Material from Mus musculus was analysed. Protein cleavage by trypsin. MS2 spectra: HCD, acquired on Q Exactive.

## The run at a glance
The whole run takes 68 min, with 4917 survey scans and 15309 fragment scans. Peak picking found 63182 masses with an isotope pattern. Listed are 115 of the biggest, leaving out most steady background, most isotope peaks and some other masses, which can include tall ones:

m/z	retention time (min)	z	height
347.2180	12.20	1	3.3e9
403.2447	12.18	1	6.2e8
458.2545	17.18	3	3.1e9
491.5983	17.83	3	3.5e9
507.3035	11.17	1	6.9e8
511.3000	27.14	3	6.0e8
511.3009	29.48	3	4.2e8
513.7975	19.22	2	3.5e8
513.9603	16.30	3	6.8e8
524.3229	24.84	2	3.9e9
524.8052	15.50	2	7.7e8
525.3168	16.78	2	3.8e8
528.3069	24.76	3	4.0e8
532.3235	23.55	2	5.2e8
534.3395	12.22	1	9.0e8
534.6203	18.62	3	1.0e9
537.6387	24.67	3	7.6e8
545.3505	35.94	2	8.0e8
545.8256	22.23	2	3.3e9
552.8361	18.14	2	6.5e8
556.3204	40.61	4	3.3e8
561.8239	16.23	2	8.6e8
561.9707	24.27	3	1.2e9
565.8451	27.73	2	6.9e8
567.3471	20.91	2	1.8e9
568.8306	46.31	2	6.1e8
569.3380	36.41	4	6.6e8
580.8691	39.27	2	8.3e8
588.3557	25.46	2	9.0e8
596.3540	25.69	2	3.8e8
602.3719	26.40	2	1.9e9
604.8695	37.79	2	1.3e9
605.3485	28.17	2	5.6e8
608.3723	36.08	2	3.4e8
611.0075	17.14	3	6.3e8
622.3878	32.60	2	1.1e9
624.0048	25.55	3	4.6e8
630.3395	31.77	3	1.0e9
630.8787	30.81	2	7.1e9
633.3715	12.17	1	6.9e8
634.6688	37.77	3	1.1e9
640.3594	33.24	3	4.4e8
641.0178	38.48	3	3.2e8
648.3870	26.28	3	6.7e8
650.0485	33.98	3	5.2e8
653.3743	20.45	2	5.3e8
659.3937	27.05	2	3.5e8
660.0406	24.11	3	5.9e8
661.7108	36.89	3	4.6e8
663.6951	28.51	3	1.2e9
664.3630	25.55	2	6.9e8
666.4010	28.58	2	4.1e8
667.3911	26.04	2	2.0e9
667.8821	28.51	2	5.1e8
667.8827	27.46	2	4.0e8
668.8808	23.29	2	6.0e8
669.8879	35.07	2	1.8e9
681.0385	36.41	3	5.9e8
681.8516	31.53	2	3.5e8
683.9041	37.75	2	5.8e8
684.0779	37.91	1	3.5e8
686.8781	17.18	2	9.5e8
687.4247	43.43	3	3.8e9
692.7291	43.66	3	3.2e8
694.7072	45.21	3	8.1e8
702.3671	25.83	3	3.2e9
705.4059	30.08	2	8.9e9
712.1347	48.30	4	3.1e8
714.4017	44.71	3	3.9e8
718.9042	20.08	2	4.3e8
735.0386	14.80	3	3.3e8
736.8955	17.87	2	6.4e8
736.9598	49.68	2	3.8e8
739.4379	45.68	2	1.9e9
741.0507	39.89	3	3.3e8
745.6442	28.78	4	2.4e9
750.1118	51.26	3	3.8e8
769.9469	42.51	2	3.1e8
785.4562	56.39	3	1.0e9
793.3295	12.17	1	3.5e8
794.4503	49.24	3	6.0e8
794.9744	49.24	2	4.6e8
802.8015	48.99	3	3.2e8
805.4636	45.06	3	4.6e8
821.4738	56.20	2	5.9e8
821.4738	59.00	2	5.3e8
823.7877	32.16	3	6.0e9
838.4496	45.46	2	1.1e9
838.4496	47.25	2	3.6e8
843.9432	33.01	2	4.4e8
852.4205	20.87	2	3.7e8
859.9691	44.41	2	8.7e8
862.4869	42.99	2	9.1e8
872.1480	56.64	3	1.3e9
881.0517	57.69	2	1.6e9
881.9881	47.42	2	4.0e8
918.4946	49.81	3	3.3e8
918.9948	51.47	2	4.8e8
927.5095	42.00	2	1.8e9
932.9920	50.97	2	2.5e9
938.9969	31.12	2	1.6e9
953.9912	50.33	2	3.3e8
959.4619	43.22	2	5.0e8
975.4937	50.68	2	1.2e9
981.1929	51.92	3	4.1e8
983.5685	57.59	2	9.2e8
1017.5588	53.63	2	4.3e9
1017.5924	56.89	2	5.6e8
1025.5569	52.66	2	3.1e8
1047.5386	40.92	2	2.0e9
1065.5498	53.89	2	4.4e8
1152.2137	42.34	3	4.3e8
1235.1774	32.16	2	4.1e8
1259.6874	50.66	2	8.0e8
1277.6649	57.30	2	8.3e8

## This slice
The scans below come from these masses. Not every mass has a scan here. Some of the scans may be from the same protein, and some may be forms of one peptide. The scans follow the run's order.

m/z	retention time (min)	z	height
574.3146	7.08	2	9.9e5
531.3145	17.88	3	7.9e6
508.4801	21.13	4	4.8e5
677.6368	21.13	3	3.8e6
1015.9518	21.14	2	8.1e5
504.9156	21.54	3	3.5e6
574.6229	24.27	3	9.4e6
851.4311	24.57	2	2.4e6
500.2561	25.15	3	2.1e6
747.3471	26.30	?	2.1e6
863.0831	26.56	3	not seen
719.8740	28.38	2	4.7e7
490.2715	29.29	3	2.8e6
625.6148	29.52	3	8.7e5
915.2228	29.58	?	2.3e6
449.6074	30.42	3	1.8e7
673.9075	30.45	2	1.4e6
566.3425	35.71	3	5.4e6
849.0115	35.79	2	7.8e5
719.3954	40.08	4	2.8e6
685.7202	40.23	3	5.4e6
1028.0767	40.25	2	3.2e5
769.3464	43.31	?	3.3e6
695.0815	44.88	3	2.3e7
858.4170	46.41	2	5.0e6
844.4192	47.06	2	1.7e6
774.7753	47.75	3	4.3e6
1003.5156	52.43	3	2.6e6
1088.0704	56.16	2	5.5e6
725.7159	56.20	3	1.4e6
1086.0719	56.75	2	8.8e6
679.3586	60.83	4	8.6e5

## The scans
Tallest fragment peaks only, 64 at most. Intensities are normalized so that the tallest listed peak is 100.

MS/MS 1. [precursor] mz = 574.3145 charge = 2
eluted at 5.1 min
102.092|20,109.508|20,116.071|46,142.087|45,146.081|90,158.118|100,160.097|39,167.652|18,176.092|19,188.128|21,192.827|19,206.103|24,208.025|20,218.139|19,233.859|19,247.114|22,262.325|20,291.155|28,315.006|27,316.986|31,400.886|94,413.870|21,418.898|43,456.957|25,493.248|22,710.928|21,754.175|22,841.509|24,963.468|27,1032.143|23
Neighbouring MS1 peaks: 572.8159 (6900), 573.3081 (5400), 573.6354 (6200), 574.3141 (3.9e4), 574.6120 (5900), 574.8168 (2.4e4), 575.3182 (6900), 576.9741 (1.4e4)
Annotated peaks: no assignments
Likeliest peptide: none found

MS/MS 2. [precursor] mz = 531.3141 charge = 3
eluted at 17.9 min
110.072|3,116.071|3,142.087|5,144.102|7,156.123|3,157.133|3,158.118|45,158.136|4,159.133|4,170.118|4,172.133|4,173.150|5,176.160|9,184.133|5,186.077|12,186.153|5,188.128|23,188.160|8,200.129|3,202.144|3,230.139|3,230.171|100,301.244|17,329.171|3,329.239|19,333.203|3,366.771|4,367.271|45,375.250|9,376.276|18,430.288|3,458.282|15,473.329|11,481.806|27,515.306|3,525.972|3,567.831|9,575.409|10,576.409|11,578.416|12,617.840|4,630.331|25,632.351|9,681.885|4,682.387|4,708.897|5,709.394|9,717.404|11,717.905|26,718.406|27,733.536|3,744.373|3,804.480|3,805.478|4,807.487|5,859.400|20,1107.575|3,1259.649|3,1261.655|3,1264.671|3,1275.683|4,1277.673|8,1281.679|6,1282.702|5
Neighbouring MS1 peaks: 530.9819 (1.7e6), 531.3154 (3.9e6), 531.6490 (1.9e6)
Annotated peaks: 230.171 is tag ion, 367.271 is y2²⁺, 481.806 is y4²⁺, 630.331 is b4, 859.400 is b6, 329.239 is b1, 376.276 is y1, 301.244 is a1, 458.282 is b2, 567.831 is y6²⁺, 632.351 is y7²⁺, 430.288 is a2, 515.306 is b3, 733.536 is y2, 744.373 is b5
Likeliest peptide: (+229.16)-VEGDNDK(+229.16)K(+229.16)
Confidence in the match: 0.99
From: RNA-binding protein FXR2 (Fxr2, Q9WVR4)

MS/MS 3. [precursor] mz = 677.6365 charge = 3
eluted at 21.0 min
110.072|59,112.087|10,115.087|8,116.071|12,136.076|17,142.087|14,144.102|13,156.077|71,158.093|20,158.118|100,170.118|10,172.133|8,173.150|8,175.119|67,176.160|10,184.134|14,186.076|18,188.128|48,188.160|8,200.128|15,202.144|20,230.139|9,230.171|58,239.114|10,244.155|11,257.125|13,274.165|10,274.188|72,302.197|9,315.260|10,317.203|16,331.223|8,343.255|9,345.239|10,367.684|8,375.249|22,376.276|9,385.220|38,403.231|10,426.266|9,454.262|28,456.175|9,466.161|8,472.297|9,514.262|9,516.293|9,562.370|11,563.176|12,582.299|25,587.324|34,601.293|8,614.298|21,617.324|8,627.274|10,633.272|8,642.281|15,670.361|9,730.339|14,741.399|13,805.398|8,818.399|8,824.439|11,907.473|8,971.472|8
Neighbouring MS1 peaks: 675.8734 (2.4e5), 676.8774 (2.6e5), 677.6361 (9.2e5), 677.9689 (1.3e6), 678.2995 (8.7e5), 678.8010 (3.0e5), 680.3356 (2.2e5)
Annotated peaks: 274.188 is y2, 175.119 is y1, 110.072 is immonium H, 230.171 is tag ion, 385.220 is y3-H2O, 454.262 is b2, 158.093 is y1-NH3, 136.076 is immonium Y, 317.203 is b1, 642.281 is b9²⁺, 730.339 is y6-H2O, 403.231 is y3, 112.087 is immonium R-NH3, 426.266 is a2, 514.262 is y4-H2O, 818.399 is b5, 601.293 is y5-H2O, 466.161 is internal-NIE(+37.95)A, 617.324 is b3, 633.272 is b9-H2O²⁺
Likeliest peptide: (+229.16)-SHYSNIEANESEEVR, carrying a calcium ion in place of two protons (+37.947 Da) at an undetermined site
Confidence in the match: 0.90
From: Calpain small subunit 1 (Capns1, O88456)

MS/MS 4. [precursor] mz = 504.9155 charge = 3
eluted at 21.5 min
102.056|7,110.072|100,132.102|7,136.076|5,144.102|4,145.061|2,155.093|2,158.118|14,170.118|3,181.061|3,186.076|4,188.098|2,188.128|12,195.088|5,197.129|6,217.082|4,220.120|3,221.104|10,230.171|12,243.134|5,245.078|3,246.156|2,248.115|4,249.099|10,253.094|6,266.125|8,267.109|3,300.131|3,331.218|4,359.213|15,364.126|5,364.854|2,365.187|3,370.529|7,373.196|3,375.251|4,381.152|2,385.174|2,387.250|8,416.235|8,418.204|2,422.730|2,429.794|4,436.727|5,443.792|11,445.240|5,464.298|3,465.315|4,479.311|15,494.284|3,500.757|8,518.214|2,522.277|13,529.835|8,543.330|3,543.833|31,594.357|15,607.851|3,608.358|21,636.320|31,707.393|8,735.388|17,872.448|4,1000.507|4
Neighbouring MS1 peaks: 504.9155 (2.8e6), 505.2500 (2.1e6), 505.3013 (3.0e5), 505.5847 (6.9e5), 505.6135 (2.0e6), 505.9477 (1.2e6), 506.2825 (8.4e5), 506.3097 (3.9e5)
Annotated peaks: 110.072 is immonium H, 636.320 is b3, 735.388 is b4, 359.213 is b1, 522.277 is b2, 230.171 is tag ion, 266.125 is internal-HQ, 707.393 is a4, 500.757 is b6²⁺, 102.056 is immonium E, 132.102 is y1, 253.094 is internal-HD, 136.076 is immonium Y, 243.134 is y2-H2O, 436.727 is b5²⁺, 872.448 is b5, 217.082 is internal-DE-CO, 331.218 is a1, 248.115 is y4-H2O²⁺, 1000.507 is b6, 494.284 is a2, 245.078 is internal-DE, 381.152 is internal-QHD, 518.214 is internal-HQHD
Likeliest peptide: (+229.16)-EYNVHQHDEL
Confidence in the match: 0.99
From: Peptidyl-prolyl cis-trans isomerase FKBP7 (Fkbp7, O54998)

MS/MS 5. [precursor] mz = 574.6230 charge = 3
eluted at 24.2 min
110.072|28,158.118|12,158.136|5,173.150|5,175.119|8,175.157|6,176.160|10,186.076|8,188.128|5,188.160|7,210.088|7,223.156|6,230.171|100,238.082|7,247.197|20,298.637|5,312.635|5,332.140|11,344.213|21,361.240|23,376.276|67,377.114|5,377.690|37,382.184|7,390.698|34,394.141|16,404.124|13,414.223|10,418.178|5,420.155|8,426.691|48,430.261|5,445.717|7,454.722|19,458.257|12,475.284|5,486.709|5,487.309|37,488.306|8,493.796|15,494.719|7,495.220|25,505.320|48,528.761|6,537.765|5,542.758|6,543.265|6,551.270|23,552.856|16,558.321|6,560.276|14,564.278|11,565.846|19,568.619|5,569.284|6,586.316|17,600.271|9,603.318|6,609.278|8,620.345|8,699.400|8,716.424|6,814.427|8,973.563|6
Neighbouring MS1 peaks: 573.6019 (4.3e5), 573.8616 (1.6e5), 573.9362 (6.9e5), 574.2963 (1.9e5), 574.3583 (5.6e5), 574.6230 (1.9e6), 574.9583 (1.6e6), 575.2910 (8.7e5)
Annotated peaks: no assignments
Likeliest peptide: unidentified

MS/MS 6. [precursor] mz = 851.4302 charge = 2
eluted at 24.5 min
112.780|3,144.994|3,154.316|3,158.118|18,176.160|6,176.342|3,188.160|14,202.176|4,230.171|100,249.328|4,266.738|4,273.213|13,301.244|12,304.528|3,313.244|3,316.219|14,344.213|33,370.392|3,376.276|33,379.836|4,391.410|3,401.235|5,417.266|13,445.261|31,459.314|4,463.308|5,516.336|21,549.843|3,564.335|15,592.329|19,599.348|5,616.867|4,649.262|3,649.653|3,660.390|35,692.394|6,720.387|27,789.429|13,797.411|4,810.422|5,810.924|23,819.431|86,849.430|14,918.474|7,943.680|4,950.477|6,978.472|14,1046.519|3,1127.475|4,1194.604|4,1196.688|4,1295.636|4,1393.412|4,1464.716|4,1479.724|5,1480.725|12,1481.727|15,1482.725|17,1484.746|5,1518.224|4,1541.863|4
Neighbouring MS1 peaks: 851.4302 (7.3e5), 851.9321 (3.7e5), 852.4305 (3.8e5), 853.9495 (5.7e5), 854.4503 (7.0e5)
Annotated peaks: 230.171 is tag ion, 819.431 is precursor-CH4SO²⁺, 660.390 is y5-CH4SO, 344.213 is b1, 376.276 is y1, 445.261 is b2, 720.387 is b4, 516.336 is y3-CH4SO, 592.329 is b3, 564.335 is a3, 978.472 is b6, 849.430 is b5, 316.219 is a1, 417.266 is a2, 789.429 is y6-CH4SO, 918.474 is y7-CH4SO, 950.477 is a6, 692.394 is a4, 459.314 is y2-CH4SO
Likeliest peptide: (+229.16)-NTFQEEGSGM(+15.99)K(+229.16)
Confidence in the match: 0.99
From: Protein Smaug homolog 1 (Samd4a, Q8CBY1)

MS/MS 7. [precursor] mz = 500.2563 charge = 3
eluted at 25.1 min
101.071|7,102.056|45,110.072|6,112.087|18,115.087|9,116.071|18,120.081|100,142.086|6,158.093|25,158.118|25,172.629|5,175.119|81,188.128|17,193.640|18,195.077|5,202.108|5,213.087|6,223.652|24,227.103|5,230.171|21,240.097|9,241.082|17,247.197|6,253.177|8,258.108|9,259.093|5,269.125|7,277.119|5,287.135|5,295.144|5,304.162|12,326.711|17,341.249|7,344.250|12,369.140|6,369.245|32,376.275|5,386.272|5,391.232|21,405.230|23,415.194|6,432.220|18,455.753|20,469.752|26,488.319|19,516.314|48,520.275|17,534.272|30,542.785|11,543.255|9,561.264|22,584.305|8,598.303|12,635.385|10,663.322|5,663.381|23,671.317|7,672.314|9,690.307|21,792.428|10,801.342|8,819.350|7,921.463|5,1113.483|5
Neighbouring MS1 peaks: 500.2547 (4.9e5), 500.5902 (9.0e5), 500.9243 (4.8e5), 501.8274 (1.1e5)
Annotated peaks: 120.081 is immonium F, 175.119 is y1, 516.314 is b2-NH3, 102.056 is immonium E, 534.272 is b6²⁺, 469.752 is b5²⁺, 158.093 is y1-NH3, 663.381 is b3-NH3, 405.230 is b4²⁺, 561.264 is y4, 690.307 is y5, 230.171 is tag ion, 432.220 is y3, 193.640 is b1²⁺, 112.087 is immonium R-NH3, 241.082 is internal-EE-H2O, 304.162 is y2, 598.303 is b7²⁺, 792.428 is b4-NH3, 240.097 is internal-EQ-H2O, 543.255 is y4-H2O, 258.108 is internal-EQ, 801.342 is y6-H2O, 819.350 is y6, 101.071 is immonium Q, 415.194 is y3-NH3, 287.135 is y2-NH3, 386.272 is b1, 921.463 is b5-NH3, 259.093 is internal-EE, 1113.483 is y8, 295.144 is internal-FF, 277.119 is internal-FE
Likeliest peptide: (+229.16)-RFFEEEQER
Confidence in the match: 0.99
From: Trafficking kinesin-binding protein 1 (Trak1, Q6PD31)

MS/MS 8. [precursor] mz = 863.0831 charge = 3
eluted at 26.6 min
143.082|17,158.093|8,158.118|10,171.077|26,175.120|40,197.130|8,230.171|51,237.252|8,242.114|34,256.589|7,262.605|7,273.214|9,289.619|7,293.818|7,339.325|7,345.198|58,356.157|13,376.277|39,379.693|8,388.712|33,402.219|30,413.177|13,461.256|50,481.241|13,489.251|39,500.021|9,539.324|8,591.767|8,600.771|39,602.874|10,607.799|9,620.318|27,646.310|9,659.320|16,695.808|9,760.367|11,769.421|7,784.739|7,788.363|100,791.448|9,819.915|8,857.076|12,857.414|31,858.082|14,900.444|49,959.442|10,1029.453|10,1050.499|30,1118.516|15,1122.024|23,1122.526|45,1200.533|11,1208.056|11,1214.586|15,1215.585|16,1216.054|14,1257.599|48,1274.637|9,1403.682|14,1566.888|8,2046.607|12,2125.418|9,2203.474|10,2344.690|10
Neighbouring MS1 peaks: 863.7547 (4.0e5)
Annotated peaks: 788.363 is b6, 345.198 is b1, 230.171 is tag ion, 461.256 is a3, 900.444 is y19²⁺, 1257.599 is y13-NH3, 1122.526 is y24²⁺ M+1, 175.120 is y1, 489.251 is b3, 242.114 is internal-P(+15.99)GA, 388.712 is y7²⁺, 857.414 is precursor-NH3³⁺, 402.219 is b2, 620.318 is y6, 171.077 is internal-P(+15.99)G, 1122.024 is y24²⁺, 143.082 is internal-AA, 659.320 is b5, 356.157 is internal-P(+15.99)GAN, 413.177 is internal-P(+15.99)GANG, 857.076 is precursor-H2O³⁺, 760.367 is a6, 1200.533 is b11, 158.093 is y1-NH3
Likeliest peptide: (+229.16)-DGSP(+15.99)GEP(+15.99)GANGLP(+15.99)GAAGERGPSGFR
Confidence in the match: 0.40
From: Collagen alpha-1(III) chain (Col3a1, P08121), if the peptide is right

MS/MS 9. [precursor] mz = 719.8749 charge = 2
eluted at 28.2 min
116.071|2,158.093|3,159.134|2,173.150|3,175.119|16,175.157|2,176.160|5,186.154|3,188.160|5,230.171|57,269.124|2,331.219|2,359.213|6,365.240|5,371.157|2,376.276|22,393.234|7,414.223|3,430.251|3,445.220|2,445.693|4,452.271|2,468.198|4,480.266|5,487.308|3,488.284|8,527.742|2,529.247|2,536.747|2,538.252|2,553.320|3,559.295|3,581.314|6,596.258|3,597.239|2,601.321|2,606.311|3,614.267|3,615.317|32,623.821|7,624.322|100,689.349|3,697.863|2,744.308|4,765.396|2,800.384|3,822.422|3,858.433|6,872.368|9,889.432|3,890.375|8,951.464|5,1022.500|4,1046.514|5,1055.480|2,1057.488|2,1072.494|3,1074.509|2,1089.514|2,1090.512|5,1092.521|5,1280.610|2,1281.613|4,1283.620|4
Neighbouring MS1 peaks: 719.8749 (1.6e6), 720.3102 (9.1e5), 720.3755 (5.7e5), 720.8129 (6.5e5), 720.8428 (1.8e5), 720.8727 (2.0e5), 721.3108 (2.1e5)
Annotated peaks: 230.171 is tag ion, 175.119 is y1, 488.284 is y4, 393.234 is b1, 581.314 is b3, 858.433 is y8, 480.266 is b2, 365.240 is a1, 951.464 is b7, 1046.514 is y10, 1022.500 is b8, 158.093 is y1-NH3, 822.422 is b6, 553.320 is a3, 765.396 is b5, 452.271 is a2
Likeliest peptide: (+229.16)-YSTPSGEALER
Confidence in the match: 0.99
From: Isoform 3 of Titin (Ttn, A2ASS6-3)

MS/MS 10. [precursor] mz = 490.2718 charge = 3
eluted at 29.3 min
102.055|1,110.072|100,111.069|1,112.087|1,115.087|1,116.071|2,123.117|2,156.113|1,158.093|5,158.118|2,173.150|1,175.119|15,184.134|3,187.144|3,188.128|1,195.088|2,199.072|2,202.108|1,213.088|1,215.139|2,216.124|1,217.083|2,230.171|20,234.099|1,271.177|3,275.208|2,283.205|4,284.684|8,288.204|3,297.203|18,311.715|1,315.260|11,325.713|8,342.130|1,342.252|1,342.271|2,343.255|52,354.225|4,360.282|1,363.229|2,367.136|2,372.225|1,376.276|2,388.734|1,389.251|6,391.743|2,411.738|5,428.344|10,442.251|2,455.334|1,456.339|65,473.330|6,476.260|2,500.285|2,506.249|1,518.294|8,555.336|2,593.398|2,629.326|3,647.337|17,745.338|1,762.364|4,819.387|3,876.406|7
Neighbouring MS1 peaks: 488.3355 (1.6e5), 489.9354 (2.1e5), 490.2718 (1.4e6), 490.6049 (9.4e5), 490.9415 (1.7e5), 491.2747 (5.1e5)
Annotated peaks: 110.072 is immonium H, 456.339 is b2, 343.255 is b1, 230.171 is tag ion, 297.203 is b3²⁺, 647.337 is y5, 175.119 is y1, 315.260 is a1, 428.344 is a2, 518.294 is y4, 325.713 is b4²⁺, 876.406 is y8, 389.251 is y3, 411.738 is b6²⁺, 158.093 is y1-NH3, 354.225 is b5²⁺, 762.364 is y6, 629.326 is y5-H2O, 271.177 is y2-NH3, 288.204 is y2, 187.144 is internal-TL-CO, 819.387 is y7, 195.088 is internal-HG, 500.285 is y4-H2O, 367.136 is internal-HGGN(+0.98), 593.398 is b3, 476.260 is b7²⁺, 215.139 is internal-TL, 745.338 is y6-NH3, 112.087 is immonium R-NH3, 102.055 is immonium E, 372.225 is y3-NH3
Likeliest peptide: (+229.16)-LIHGGN(+0.98)EETLR
Confidence in the match: 0.99
From: Carnitine O-palmitoyltransferase 2, mitochondrial (Cpt2, P52825)

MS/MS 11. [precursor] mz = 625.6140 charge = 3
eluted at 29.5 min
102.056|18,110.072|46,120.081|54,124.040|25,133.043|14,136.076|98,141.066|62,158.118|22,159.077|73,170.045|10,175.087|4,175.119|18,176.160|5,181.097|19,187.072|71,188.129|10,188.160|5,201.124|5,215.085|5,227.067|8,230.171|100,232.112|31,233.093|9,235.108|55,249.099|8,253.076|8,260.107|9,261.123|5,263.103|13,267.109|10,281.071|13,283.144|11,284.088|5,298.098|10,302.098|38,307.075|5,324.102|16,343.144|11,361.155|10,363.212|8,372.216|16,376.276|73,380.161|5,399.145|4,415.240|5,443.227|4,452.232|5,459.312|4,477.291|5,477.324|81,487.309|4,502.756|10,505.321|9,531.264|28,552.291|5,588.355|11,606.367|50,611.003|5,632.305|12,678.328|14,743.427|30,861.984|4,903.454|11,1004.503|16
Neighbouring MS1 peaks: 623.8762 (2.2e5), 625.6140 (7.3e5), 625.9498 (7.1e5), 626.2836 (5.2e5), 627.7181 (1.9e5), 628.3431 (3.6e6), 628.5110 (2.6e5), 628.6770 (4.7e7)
Annotated peaks: 230.171 is tag ion, 136.076 is immonium Y, 477.324 is y2, 159.077 is a2, 376.276 is y1, 187.072 is b2, 235.108 is internal-DF-CO, 120.081 is immonium F, 606.367 is y3, 110.072 is immonium H, 302.098 is b3, 232.112 is internal-C(+57.02)V-CO, 743.427 is y4, 102.056 is immonium E, 1004.503 is y6, 324.102 is internal-YC(+57.02), 372.216 is y4²⁺, 133.043 is immonium C(cam), 263.103 is internal-DF, 632.305 is y8²⁺, 343.144 is internal-C(+57.02)VT-H2O, 588.355 is y3-H2O, 903.454 is y5, 267.109 is internal-HE, 298.098 is internal-C(+57.02)H, 361.155 is internal-C(+57.02)VT, 502.756 is y6²⁺, 260.107 is internal-C(+57.02)V, 249.099 is internal-HE-H2O, 363.212 is y4-H2O²⁺, 552.291 is y7²⁺, 284.088 is b3-H2O, 201.124 is internal-VT, 452.232 is y5²⁺, 459.312 is y2-H2O, 399.145 is internal-TC(+57.02)H, 443.227 is y5-H2O²⁺
Likeliest peptide: GEDFYC(+57.02)VTC(+57.02)HETK(+229.16)
Confidence in the match: 0.99
From: Four and a half LIM domains protein 1 (Fhl1, P97447)

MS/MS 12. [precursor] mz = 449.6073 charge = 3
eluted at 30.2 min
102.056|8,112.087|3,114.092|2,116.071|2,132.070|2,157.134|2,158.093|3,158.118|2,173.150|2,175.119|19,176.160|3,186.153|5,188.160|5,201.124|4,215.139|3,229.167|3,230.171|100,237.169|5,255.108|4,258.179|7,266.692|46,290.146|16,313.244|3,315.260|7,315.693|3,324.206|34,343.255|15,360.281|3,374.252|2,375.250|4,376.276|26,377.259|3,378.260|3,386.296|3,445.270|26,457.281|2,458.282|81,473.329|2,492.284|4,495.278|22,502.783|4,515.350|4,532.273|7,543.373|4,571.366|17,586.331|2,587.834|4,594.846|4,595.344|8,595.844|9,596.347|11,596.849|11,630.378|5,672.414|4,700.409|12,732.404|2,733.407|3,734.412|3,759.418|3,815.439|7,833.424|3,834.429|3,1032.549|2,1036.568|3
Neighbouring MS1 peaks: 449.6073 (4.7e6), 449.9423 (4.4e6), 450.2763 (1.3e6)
Annotated peaks: 230.171 is tag ion, 458.282 is b2, 266.692 is y2²⁺, 324.206 is y3²⁺, 445.270 is y5²⁺, 376.276 is y1, 571.366 is b3, 343.255 is b1, 700.409 is b4, 102.056 is immonium E, 815.439 is b5, 315.260 is a1, 258.179 is y2-NH3²⁺, 630.378 is y3-NH3, 502.783 is y6²⁺, 515.350 is y2-NH3, 672.414 is a4, 543.373 is a3, 315.693 is y3-NH3²⁺, 112.087 is immonium R-NH3, 759.418 is y4-NH3
Likeliest peptide: (+229.16)-IDLEDRK(+229.16)
Confidence in the match: 0.99
From: Ras-related protein Rab-7b (Rab7b, Q8VEA8)

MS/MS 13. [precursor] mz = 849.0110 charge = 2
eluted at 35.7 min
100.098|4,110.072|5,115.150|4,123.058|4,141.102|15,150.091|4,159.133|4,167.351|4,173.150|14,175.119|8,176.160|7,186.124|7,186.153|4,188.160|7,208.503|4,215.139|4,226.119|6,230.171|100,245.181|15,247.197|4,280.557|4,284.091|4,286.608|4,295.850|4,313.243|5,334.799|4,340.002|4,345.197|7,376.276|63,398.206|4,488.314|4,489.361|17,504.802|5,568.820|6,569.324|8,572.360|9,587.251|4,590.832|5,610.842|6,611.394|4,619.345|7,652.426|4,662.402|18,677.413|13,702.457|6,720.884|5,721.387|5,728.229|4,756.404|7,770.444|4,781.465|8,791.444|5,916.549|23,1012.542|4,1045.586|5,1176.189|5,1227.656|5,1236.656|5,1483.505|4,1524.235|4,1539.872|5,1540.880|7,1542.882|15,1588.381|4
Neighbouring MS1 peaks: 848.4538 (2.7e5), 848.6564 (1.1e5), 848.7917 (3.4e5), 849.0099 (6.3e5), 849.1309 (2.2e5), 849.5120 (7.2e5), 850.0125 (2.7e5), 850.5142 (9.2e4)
Annotated peaks: 230.171 is tag ion, 376.276 is y1, 916.549 is b4, 489.361 is y2, 572.360 is internal-K(+229.16)VD, 781.465 is y4, 345.197 is b1, 702.457 is b2, 1045.586 is b5, 652.426 is y3
Likeliest peptide: (+229.16)-DK(+229.16)VDEYIK(+229.16)
Confidence in the match: 0.98
From: NEDD8-conjugating enzyme UBE2F (Ube2f, Q9CY34)

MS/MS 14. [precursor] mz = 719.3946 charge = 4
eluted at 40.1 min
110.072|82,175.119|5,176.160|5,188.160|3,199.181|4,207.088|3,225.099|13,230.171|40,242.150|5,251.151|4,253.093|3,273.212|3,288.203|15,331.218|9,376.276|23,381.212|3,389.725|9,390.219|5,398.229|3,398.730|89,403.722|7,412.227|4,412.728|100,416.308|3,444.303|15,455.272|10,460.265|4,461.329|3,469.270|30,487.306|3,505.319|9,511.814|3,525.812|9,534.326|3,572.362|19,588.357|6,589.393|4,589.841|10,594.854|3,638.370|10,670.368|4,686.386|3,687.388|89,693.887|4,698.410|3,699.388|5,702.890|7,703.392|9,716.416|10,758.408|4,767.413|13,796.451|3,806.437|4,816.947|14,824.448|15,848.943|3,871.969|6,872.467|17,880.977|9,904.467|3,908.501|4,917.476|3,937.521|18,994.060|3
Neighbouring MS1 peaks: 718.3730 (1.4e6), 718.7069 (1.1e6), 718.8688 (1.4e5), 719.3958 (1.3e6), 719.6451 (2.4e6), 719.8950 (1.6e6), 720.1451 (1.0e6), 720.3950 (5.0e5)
Annotated peaks: 412.728 is b5²⁺, 687.388 is b4, 110.072 is immonium H, 230.171 is tag ion, 469.270 is b6²⁺, 376.276 is y1, 572.362 is b3, 444.303 is b2, 824.448 is b5, 816.947 is y10-CH4SO²⁺, 225.099 is internal-DH-CO, 638.370 is y7-CH4SO²⁺, 589.841 is b8²⁺, 716.416 is y4-CH4SO, 525.812 is b7²⁺, 331.218 is b1, 505.319 is y2, 703.392 is precursor-CH4SO⁴⁺, 403.722 is b5-H2O²⁺, 588.357 is y3-CH4SO, 242.150 is internal-IQ, 806.437 is b5-H2O, 460.265 is b6-H2O²⁺, 670.368 is y7²⁺, 251.151 is internal-HL, 848.943 is y10²⁺, 487.306 is y2-H2O, 796.451 is a5, 416.308 is a2, 904.467 is y11-NH3²⁺, 253.093 is internal-DH
Likeliest peptide: (+229.16)-TIQDHLLQVEESK(+229.16)DQM(+15.99)EK(+229.16)
Confidence in the match: 0.99
From: Nucleoprotein TPR (Tpr, F6ZDS4)

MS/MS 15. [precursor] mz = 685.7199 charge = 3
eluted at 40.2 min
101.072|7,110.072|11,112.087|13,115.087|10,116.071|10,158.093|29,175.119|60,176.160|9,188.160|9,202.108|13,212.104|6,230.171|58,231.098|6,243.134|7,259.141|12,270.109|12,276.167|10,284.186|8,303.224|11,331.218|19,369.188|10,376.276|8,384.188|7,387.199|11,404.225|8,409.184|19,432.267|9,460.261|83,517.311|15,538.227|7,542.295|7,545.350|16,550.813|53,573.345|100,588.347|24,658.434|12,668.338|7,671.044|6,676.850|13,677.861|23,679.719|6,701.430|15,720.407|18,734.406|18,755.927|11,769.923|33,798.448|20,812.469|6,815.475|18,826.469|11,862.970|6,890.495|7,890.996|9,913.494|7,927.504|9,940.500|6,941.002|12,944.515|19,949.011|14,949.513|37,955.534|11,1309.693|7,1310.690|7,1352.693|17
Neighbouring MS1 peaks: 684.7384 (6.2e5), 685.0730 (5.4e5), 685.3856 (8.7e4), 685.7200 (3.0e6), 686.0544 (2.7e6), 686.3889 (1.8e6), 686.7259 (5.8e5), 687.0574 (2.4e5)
Annotated peaks: 573.345 is b3, 460.261 is b2, 175.119 is y1, 230.171 is tag ion, 550.813 is y9²⁺, 769.923 is b12²⁺, 158.093 is y1-NH3, 588.347 is y5, 677.861 is b10²⁺, 798.448 is y14²⁺, 944.515 is y8, 331.218 is b1, 815.475 is y7, 734.406 is b11²⁺, 1352.693 is y12-NH3, 545.350 is a3, 701.430 is y6, 517.311 is y4, 676.850 is y12-NH3²⁺, 112.087 is immonium R-NH3, 270.109 is internal-PGD, 259.141 is y2-NH3, 955.534 is b7, 303.224 is a1, 387.199 is y3-NH3, 826.469 is b13²⁺, 276.167 is y2, 890.996 is b14²⁺ M+1, 432.267 is a2, 404.225 is y3, 243.134 is internal-EL, 890.495 is b14²⁺, 101.072 is immonium Q, 542.295 is y9-NH3²⁺, 679.719 is precursor-H2O³⁺, 862.970 is y15²⁺
Likeliest peptide: (+229.16)-TELLPGDRENLAIQTR
Confidence in the match: 0.99
From: Insulin-like growth factor-binding protein 7 (Igfbp7, Q61581)

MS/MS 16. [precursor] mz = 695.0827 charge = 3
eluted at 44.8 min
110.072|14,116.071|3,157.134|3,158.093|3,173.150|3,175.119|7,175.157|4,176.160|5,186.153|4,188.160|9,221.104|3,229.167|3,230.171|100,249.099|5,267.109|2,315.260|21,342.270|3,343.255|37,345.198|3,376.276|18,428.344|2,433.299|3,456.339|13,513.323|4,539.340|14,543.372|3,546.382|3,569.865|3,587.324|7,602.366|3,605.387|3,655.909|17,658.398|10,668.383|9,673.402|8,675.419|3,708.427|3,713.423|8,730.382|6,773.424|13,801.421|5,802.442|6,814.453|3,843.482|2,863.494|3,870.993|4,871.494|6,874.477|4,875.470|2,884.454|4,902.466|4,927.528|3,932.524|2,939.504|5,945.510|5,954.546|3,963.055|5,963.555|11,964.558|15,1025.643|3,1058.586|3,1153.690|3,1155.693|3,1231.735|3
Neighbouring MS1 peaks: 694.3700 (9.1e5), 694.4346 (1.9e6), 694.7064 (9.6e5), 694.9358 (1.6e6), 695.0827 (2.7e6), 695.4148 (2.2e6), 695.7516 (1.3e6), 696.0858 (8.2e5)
Annotated peaks: 230.171 is tag ion, 343.255 is b1, 315.260 is a1, 376.276 is y1, 655.909 is y7²⁺, 539.340 is y2, 773.424 is b5, 456.339 is b2, 658.398 is b4, 668.383 is y3, 713.423 is y8²⁺, 871.494 is y11²⁺ M+1, 945.510 is b7, 870.993 is y11²⁺, 874.477 is b6, 513.323 is y4²⁺, 814.453 is y10²⁺, 543.372 is b3, 569.865 is y5²⁺, 1025.643 is y4, 605.387 is y6²⁺, 1058.586 is b8, 708.427 is b9²⁺, 428.344 is a2
Likeliest peptide: (+229.16)-ILSDDTALK(+229.16)EYK(+229.16)
Confidence in the match: 0.99
From: UV excision repair protein RAD23 homolog B (Rad23b, P54728)

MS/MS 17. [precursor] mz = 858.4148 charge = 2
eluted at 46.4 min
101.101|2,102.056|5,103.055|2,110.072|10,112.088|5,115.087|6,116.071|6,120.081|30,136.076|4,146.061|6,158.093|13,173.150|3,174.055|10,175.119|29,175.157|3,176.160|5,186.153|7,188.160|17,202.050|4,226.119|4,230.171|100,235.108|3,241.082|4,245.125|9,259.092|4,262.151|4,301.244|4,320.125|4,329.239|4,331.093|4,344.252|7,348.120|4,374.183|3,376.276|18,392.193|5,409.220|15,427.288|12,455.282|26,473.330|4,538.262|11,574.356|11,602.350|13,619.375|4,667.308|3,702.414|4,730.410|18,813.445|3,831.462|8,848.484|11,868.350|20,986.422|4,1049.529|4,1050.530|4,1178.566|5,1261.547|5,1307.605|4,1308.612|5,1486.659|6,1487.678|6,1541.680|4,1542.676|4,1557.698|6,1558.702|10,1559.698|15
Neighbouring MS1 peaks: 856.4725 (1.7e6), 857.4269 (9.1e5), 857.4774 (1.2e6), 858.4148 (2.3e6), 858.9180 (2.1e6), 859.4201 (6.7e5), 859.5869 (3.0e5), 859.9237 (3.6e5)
Annotated peaks: 230.171 is tag ion, 120.081 is immonium F, 175.119 is y1, 455.282 is b2, 868.350 is y6-NH3, 730.410 is b4, 409.220 is y3, 602.350 is b3, 158.093 is y1-NH3, 427.288 is a2, 538.262 is y4, 574.356 is a3, 245.125 is y2-NH3, 831.462 is b5, 1308.612 is b8 M+1, 1178.566 is b7, 112.088 is immonium R-NH3, 392.193 is y3-NH3, 102.056 is immonium E, 1261.547 is y9, 320.125 is internal-TW(+31.99), 241.082 is internal-EE-H2O, 1307.605 is b8, 262.151 is y2, 702.414 is a4, 1050.530 is b6 M+1, 1049.529 is b6, 986.422 is y7, 348.120 is internal-W(+31.99)E, 259.092 is internal-EE, 235.108 is internal-FS, 813.445 is b5-H2O, 667.308 is y5
Likeliest peptide: (+229.16)-PQFQTW(+31.99)EEFSR
Confidence in the match: 0.90
From: Signal recognition particle 9 kDa protein (Srp9, P49962)

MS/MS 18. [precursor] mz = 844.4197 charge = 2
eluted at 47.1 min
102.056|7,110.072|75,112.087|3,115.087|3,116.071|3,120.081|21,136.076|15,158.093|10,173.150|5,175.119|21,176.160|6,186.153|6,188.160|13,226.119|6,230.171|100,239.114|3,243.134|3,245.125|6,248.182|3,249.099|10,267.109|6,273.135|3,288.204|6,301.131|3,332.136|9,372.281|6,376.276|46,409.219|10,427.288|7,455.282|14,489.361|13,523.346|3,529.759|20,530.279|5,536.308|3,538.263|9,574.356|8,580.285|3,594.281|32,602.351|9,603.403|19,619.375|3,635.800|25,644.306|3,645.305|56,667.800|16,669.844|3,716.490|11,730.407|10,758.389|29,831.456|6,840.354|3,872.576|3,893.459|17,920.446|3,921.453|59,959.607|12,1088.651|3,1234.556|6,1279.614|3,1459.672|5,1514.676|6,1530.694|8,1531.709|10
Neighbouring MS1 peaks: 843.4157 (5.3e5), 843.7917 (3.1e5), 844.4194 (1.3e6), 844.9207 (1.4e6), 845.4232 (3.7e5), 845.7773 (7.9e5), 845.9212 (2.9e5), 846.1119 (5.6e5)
Relative to scan 17, the neutral mass is about 27.99 Da lighter. Recurring here: scan 17's b2, b3, b4, b5, y1, y3 and y4. Moved by the same mass: that scan's b8 to 1279.614.
Annotated peaks: 230.171 is tag ion, 120.081 is immonium F, 175.119 is y1, 455.282 is b2, 409.219 is y3, 158.093 is y1-NH3, 730.407 is b4, 602.351 is b3, 538.263 is y4, 574.356 is a3, 427.288 is a2, 102.056 is immonium E, 831.456 is b5, 245.125 is y2-NH3, 840.354 is y6-NH3, 112.087 is immonium R-NH3, 1279.614 is b8
Likeliest peptide: (+229.16)-PQFQTW(+3.99)EEFSR
Confidence in the match: 0.75
From: Signal recognition particle 9 kDa protein (Srp9, P49962), if the peptide is right

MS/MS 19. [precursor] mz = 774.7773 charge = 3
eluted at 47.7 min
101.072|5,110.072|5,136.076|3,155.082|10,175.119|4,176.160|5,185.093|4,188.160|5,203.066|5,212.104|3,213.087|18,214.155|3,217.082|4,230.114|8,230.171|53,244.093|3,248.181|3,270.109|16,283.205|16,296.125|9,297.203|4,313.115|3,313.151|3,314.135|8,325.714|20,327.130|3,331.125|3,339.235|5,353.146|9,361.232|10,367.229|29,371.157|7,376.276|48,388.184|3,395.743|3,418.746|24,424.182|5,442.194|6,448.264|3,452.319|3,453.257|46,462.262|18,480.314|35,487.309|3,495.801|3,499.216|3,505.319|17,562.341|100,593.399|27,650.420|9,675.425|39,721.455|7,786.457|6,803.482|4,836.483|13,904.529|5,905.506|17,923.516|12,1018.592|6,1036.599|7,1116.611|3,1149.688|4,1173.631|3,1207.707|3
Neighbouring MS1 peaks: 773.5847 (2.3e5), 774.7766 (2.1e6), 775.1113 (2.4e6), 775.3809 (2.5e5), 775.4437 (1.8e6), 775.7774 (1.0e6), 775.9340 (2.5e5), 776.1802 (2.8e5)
Annotated peaks: 562.341 is y3, 230.171 is tag ion, 376.276 is y1, 453.257 is b7-H2O²⁺, 675.425 is y4, 480.314 is b2, 367.229 is b1, 593.399 is b3, 418.746 is b6²⁺, 325.714 is b4²⁺, 462.262 is b7²⁺, 213.087 is internal-PD, 505.319 is y2, 905.506 is b7-H2O, 270.109 is internal-GPD, 836.483 is b6, 923.516 is b7, 361.232 is b5²⁺, 155.082 is internal-GP, 650.420 is b4, 296.125 is internal-PDT-H2O, 230.114 is internal-TQ, 314.135 is internal-PDT, 1036.599 is b8, 721.455 is b5, 371.157 is internal-GPDT, 786.457 is y5-NH3, 1018.592 is b8-H2O, 442.194 is internal-PDTQ, 339.235 is a1, 101.072 is immonium Q, 110.072 is immonium H, 904.529 is y6, 203.066 is internal-DS, 297.203 is b3²⁺, 1149.688 is b9, 803.482 is y5, 185.093 is internal-PD-CO, 217.082 is internal-DT, 1116.611 is y8, 212.104 is internal-TQ-H2O, 452.319 is a2, 244.093 is internal-GAD, 1173.631 is y9, 487.309 is y2-H2O, 331.125 is internal-GADS
Likeliest peptide: (+229.16)-HLIGADSLIGPDTQIGEK(+229.16)
Confidence in the match: 0.99
From: Translation initiation factor eIF2B subunit gamma (Eif2b3, B1AUN2)

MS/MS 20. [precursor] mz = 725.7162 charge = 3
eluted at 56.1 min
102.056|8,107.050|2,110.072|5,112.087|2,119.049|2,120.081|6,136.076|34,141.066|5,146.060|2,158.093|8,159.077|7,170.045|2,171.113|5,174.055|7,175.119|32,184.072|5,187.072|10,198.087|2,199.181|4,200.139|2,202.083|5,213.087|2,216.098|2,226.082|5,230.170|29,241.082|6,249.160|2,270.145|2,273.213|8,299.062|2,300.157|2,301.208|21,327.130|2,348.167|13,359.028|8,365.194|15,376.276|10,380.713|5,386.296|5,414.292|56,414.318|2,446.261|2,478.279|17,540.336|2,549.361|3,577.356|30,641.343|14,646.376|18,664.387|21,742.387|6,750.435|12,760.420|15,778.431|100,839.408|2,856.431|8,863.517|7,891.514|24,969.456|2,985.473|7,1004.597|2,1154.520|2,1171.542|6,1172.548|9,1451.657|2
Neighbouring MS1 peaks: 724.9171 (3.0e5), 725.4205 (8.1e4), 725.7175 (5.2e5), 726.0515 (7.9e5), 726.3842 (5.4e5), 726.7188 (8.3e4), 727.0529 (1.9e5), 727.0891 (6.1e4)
Annotated peaks: 778.431 is b5, 414.292 is b2, 136.076 is immonium Y, 175.119 is y1, 577.356 is b3, 230.170 is tag ion, 891.514 is b6, 301.208 is b1, 664.387 is b4, 646.376 is b4-H2O, 478.279 is y3, 365.194 is y2, 760.420 is b5-H2O, 641.343 is y4, 348.167 is y2-NH3, 750.435 is a5, 187.072 is internal-GE, 1172.548 is y9 M+1, 856.431 is y6, 158.093 is y1-NH3, 102.056 is immonium E, 273.213 is a1, 863.517 is a6, 159.077 is internal-GE-CO, 985.473 is y7, 1171.542 is y9, 742.387 is y5, 184.072 is internal-SN-H2O, 171.113 is internal-LG, 386.296 is a2, 202.083 is internal-SN, 549.361 is a3, 1154.520 is y9-NH3, 839.408 is y6-NH3, 1004.597 is b7, 198.087 is internal-NT-H2O, 300.157 is internal-LGE, 112.087 is immonium R-NH3, 216.098 is internal-NT
Likeliest peptide: (+229.16)-ALYSNILGEENTYLW(+3.99)R
Confidence in the match: 0.90
From: Solute carrier family 25 member 3 (Slc25a3, Q8VEM8)

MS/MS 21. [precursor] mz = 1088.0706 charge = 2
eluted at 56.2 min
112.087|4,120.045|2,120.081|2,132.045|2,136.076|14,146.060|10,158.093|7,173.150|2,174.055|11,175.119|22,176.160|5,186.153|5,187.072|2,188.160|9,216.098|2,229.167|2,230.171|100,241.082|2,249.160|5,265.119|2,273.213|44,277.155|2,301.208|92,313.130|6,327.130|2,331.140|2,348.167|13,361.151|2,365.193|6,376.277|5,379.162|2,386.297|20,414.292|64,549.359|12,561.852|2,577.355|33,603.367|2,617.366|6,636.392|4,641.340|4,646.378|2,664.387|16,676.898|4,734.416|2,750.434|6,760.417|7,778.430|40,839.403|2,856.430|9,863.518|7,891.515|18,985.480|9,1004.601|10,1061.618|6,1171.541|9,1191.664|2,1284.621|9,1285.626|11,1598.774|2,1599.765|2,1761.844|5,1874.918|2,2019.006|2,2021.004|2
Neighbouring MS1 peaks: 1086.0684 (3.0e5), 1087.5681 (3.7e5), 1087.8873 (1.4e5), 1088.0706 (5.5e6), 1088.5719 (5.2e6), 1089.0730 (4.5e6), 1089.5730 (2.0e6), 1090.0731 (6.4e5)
Same neutral mass as scan 20, at another charge and at about the same time. Recurring here: scan 20's b6, b7, y1, y2, y4, y6, y7 and y9.
Annotated peaks: 230.171 is tag ion, 301.208 is b1, 414.292 is b2, 273.213 is a1, 778.430 is b5, 577.355 is b3, 175.119 is y1, 386.297 is a2, 891.515 is b6, 664.387 is b4, 136.076 is immonium Y, 348.167 is y2-NH3, 549.359 is a3, 1285.626 is y10 M+1, 1004.601 is b7, 1284.621 is y10, 1171.541 is y9, 856.430 is y6, 985.480 is y7, 158.093 is y1-NH3, 760.417 is b5-H2O, 863.518 is a6, 365.193 is y2, 750.434 is a5, 1061.618 is b8, 1761.844 is y14, 249.160 is internal-LY-CO, 112.087 is immonium R-NH3, 636.392 is a4, 641.340 is y4, 646.378 is b4-H2O, 187.072 is internal-GE, 216.098 is internal-NT, 379.162 is internal-NTY, 1874.918 is y15, 839.403 is y6-NH3, 1599.765 is y13 M+1, 265.119 is internal-TY, 1598.774 is y13, 361.151 is internal-NTY-H2O, 277.155 is internal-LY
Likeliest peptide: (+229.16)-ALYSNILGEENTYLW(+3.99)R
Confidence in the match: 0.90
From: Solute carrier family 25 member 3 (Slc25a3, Q8VEM8)

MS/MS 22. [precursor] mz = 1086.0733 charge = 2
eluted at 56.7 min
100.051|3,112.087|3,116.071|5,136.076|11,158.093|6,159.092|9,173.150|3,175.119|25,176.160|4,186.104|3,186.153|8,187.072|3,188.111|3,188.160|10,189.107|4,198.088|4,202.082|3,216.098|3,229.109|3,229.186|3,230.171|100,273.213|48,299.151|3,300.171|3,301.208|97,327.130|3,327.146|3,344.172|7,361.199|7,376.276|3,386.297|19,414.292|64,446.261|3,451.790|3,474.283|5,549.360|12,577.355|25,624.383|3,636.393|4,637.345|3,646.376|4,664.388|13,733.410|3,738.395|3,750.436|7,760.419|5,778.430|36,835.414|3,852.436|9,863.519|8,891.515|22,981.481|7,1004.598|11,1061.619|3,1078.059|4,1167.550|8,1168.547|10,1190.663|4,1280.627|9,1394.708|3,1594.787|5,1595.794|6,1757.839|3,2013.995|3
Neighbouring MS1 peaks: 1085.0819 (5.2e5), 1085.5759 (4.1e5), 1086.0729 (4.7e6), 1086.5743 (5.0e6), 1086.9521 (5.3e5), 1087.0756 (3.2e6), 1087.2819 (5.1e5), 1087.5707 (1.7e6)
Relative to scan 21, the neutral mass is about 3.99 Da lighter. Recurring here: scan 21's b2, b3, b4, b5, b6, b7, b8 and y1. Moved by the same mass: scan 21's y2 to 361.199, y4 to 637.345, y6 to 852.436, y7 to 981.481, y9 to 1167.550.
Annotated peaks: 230.171 is tag ion, 301.208 is b1, 414.292 is b2, 273.213 is a1, 778.430 is b5, 577.355 is b3, 175.119 is y1, 891.515 is b6, 386.297 is a2, 664.388 is b4, 549.360 is a3, 136.076 is immonium Y, 1004.598 is b7, 1168.547 is y9 M+1, 852.436 is y6, 159.092 is immonium W, 1280.627 is y10, 863.519 is a6, 1167.550 is y9, 981.481 is y7, 344.172 is y2-NH3, 750.436 is a5, 361.199 is y2, 1595.794 is y13 M+1, 158.093 is y1-NH3, 474.283 is y3, 760.419 is b5-H2O, 1594.787 is y13, 1190.663 is b9, 636.393 is a4, 198.088 is internal-NT-H2O, 646.376 is b4-H2O, 637.345 is y4, 1757.839 is y14, 1061.619 is b8, 738.395 is y5, 187.072 is internal-GE, 300.171 is internal-LW, 112.087 is immonium R-NH3, 835.414 is y6-NH3, 216.098 is internal-NT, 202.082 is internal-SN
Likeliest peptide: (+229.16)-ALYSNILGEENTYLWR
Confidence in the match: 0.99
From: Solute carrier family 25 member 3 (Slc25a3, Q8VEM8)

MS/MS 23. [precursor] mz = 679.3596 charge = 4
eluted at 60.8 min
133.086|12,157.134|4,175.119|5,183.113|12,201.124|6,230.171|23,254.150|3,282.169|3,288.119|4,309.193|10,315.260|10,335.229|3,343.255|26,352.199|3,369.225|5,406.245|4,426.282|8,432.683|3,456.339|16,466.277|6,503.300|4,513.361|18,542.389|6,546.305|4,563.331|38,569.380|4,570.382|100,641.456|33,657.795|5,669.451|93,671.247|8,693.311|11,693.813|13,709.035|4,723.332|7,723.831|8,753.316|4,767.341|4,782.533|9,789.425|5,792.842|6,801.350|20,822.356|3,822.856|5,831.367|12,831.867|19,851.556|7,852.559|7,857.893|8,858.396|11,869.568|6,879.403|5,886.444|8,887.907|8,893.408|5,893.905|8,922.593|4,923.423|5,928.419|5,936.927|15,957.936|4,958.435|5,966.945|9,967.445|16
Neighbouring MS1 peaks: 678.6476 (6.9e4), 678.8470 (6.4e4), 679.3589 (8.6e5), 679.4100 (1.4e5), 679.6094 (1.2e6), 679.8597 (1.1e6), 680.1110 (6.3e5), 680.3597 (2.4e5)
Annotated peaks: 570.382 is b4, 669.451 is b5, 563.331 is y5, 641.456 is a5, 343.255 is b1, 230.171 is tag ion, 831.867 is y15²⁺ M+1, 513.361 is b3, 967.445 is y18²⁺ M+1, 456.339 is b2, 831.367 is y15²⁺, 183.113 is internal-IS-H2O, 315.260 is a1, 966.945 is y18²⁺, 782.533 is b6, 886.444 is y8-NH3, 887.907 is y16²⁺, 852.559 is b7-H2O M+1, 851.556 is b7-H2O, 869.568 is b7, 542.389 is a4, 466.277 is y4, 201.124 is internal-IS, 958.435 is y18-NH3²⁺, 175.119 is y1, 369.225 is y3, 822.856 is y15-NH3²⁺, 923.423 is y17²⁺, 789.425 is y7, 879.403 is y16-NH3²⁺, 922.593 is b8-H2O, 546.305 is y5-NH3, 957.936 is y18-H2O²⁺, 282.169 is y5²⁺, 352.199 is y3-NH3
Likeliest peptide: (+229.16)-ILGGVISAISEAAAQYNPEPPPPR and a potassium ion in place of a proton (+37.956 Da), position not fixed by the fragments
Confidence in the match: 0.90
From: Calpain small subunit 1 (Capns1, O88456)

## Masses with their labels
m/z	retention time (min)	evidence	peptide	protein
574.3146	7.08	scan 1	not assigned	-
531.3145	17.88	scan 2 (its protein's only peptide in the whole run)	(+229.16)-VEGDNDK(+229.16)K(+229.16)	Fxr2 (rests on one peptide)
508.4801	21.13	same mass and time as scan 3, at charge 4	(+229.16)-SHYSNIEANESEEVR, carrying a calcium ion in place of two protons (+37.947 Da) at an undetermined site	Capns1
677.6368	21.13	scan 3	(+229.16)-SHYSNIEANESEEVR with a calcium ion in place of two protons (+37.947 Da); the site is not settled	Capns1
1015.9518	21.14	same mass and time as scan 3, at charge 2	(+229.16)-SHYSNIEANESEEVR + a calcium ion in place of two protons (+37.947 Da) (site open)	Capns1
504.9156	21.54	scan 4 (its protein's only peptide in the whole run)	(+229.16)-EYNVHQHDEL	Fkbp7 (rests on one peptide)
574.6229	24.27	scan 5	not assigned	-
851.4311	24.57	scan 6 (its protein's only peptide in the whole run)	(+229.16)-NTFQEEGSGM(+15.99)K(+229.16)	Samd4a (rests on one peptide)
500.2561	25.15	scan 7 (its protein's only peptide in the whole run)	(+229.16)-RFFEEEQER	Trak1 (rests on one peptide)
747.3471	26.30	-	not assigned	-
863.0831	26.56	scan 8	(+229.16)-DGSP(+15.99)GEP(+15.99)GANGLP(+15.99)GAAGERGPSGFR (only a guess)	Col3a1, if the peptide is right
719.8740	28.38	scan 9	(+229.16)-YSTPSGEALER	Ttn
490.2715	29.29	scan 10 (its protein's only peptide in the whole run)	(+229.16)-LIHGGN(+0.98)EETLR	Cpt2 (rests on one peptide)
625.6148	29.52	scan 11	GEDFYC(+57.02)VTC(+57.02)HETK(+229.16)	Fhl1
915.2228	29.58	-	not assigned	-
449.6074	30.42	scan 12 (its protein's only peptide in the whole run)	(+229.16)-IDLEDRK(+229.16)	Rab7b (rests on one peptide)
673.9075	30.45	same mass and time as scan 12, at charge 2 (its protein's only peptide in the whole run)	(+229.16)-IDLEDRK(+229.16)	Rab7b (rests on one peptide)
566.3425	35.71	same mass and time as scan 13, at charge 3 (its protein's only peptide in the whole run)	(+229.16)-DK(+229.16)VDEYIK(+229.16)	Ube2f (rests on one peptide)
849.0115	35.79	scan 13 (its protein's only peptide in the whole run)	(+229.16)-DK(+229.16)VDEYIK(+229.16)	Ube2f (rests on one peptide)
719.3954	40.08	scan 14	(+229.16)-TIQDHLLQVEESK(+229.16)DQM(+15.99)EK(+229.16)	Tpr
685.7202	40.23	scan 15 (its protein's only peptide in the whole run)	(+229.16)-TELLPGDRENLAIQTR	Igfbp7 (rests on one peptide)
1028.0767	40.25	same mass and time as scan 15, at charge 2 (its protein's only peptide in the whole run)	(+229.16)-TELLPGDRENLAIQTR	Igfbp7 (rests on one peptide)
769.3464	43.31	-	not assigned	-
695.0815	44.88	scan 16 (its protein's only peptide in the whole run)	(+229.16)-ILSDDTALK(+229.16)EYK(+229.16)	Rad23b (rests on one peptide)
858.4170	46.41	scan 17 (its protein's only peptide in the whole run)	(+229.16)-PQFQTW(+31.99)EEFSR	Srp9 (rests on one peptide)
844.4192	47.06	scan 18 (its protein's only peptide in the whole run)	(+229.16)-PQFQTW(+3.99)EEFSR (uncertain)	Srp9, if the peptide is right (rests on one peptide)
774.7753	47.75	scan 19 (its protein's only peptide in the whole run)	(+229.16)-HLIGADSLIGPDTQIGEK(+229.16)	Eif2b3 (rests on one peptide)
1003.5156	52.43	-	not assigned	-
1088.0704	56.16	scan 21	(+229.16)-ALYSNILGEENTYLW(+3.99)R	Slc25a3
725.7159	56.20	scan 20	(+229.16)-ALYSNILGEENTYLW(+3.99)R	Slc25a3
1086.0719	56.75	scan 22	(+229.16)-ALYSNILGEENTYLWR	Slc25a3
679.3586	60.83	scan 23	(+229.16)-ILGGVISAISEAAAQYNPEPPPPR plus a potassium ion in place of a proton (+37.956 Da), site not determined	Capns1

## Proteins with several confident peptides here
- Scans 3 and 23: 2 peptides of Calpain small subunit 1 (Capns1, O88456). These scans cover residues 61-99 of its 268 residues.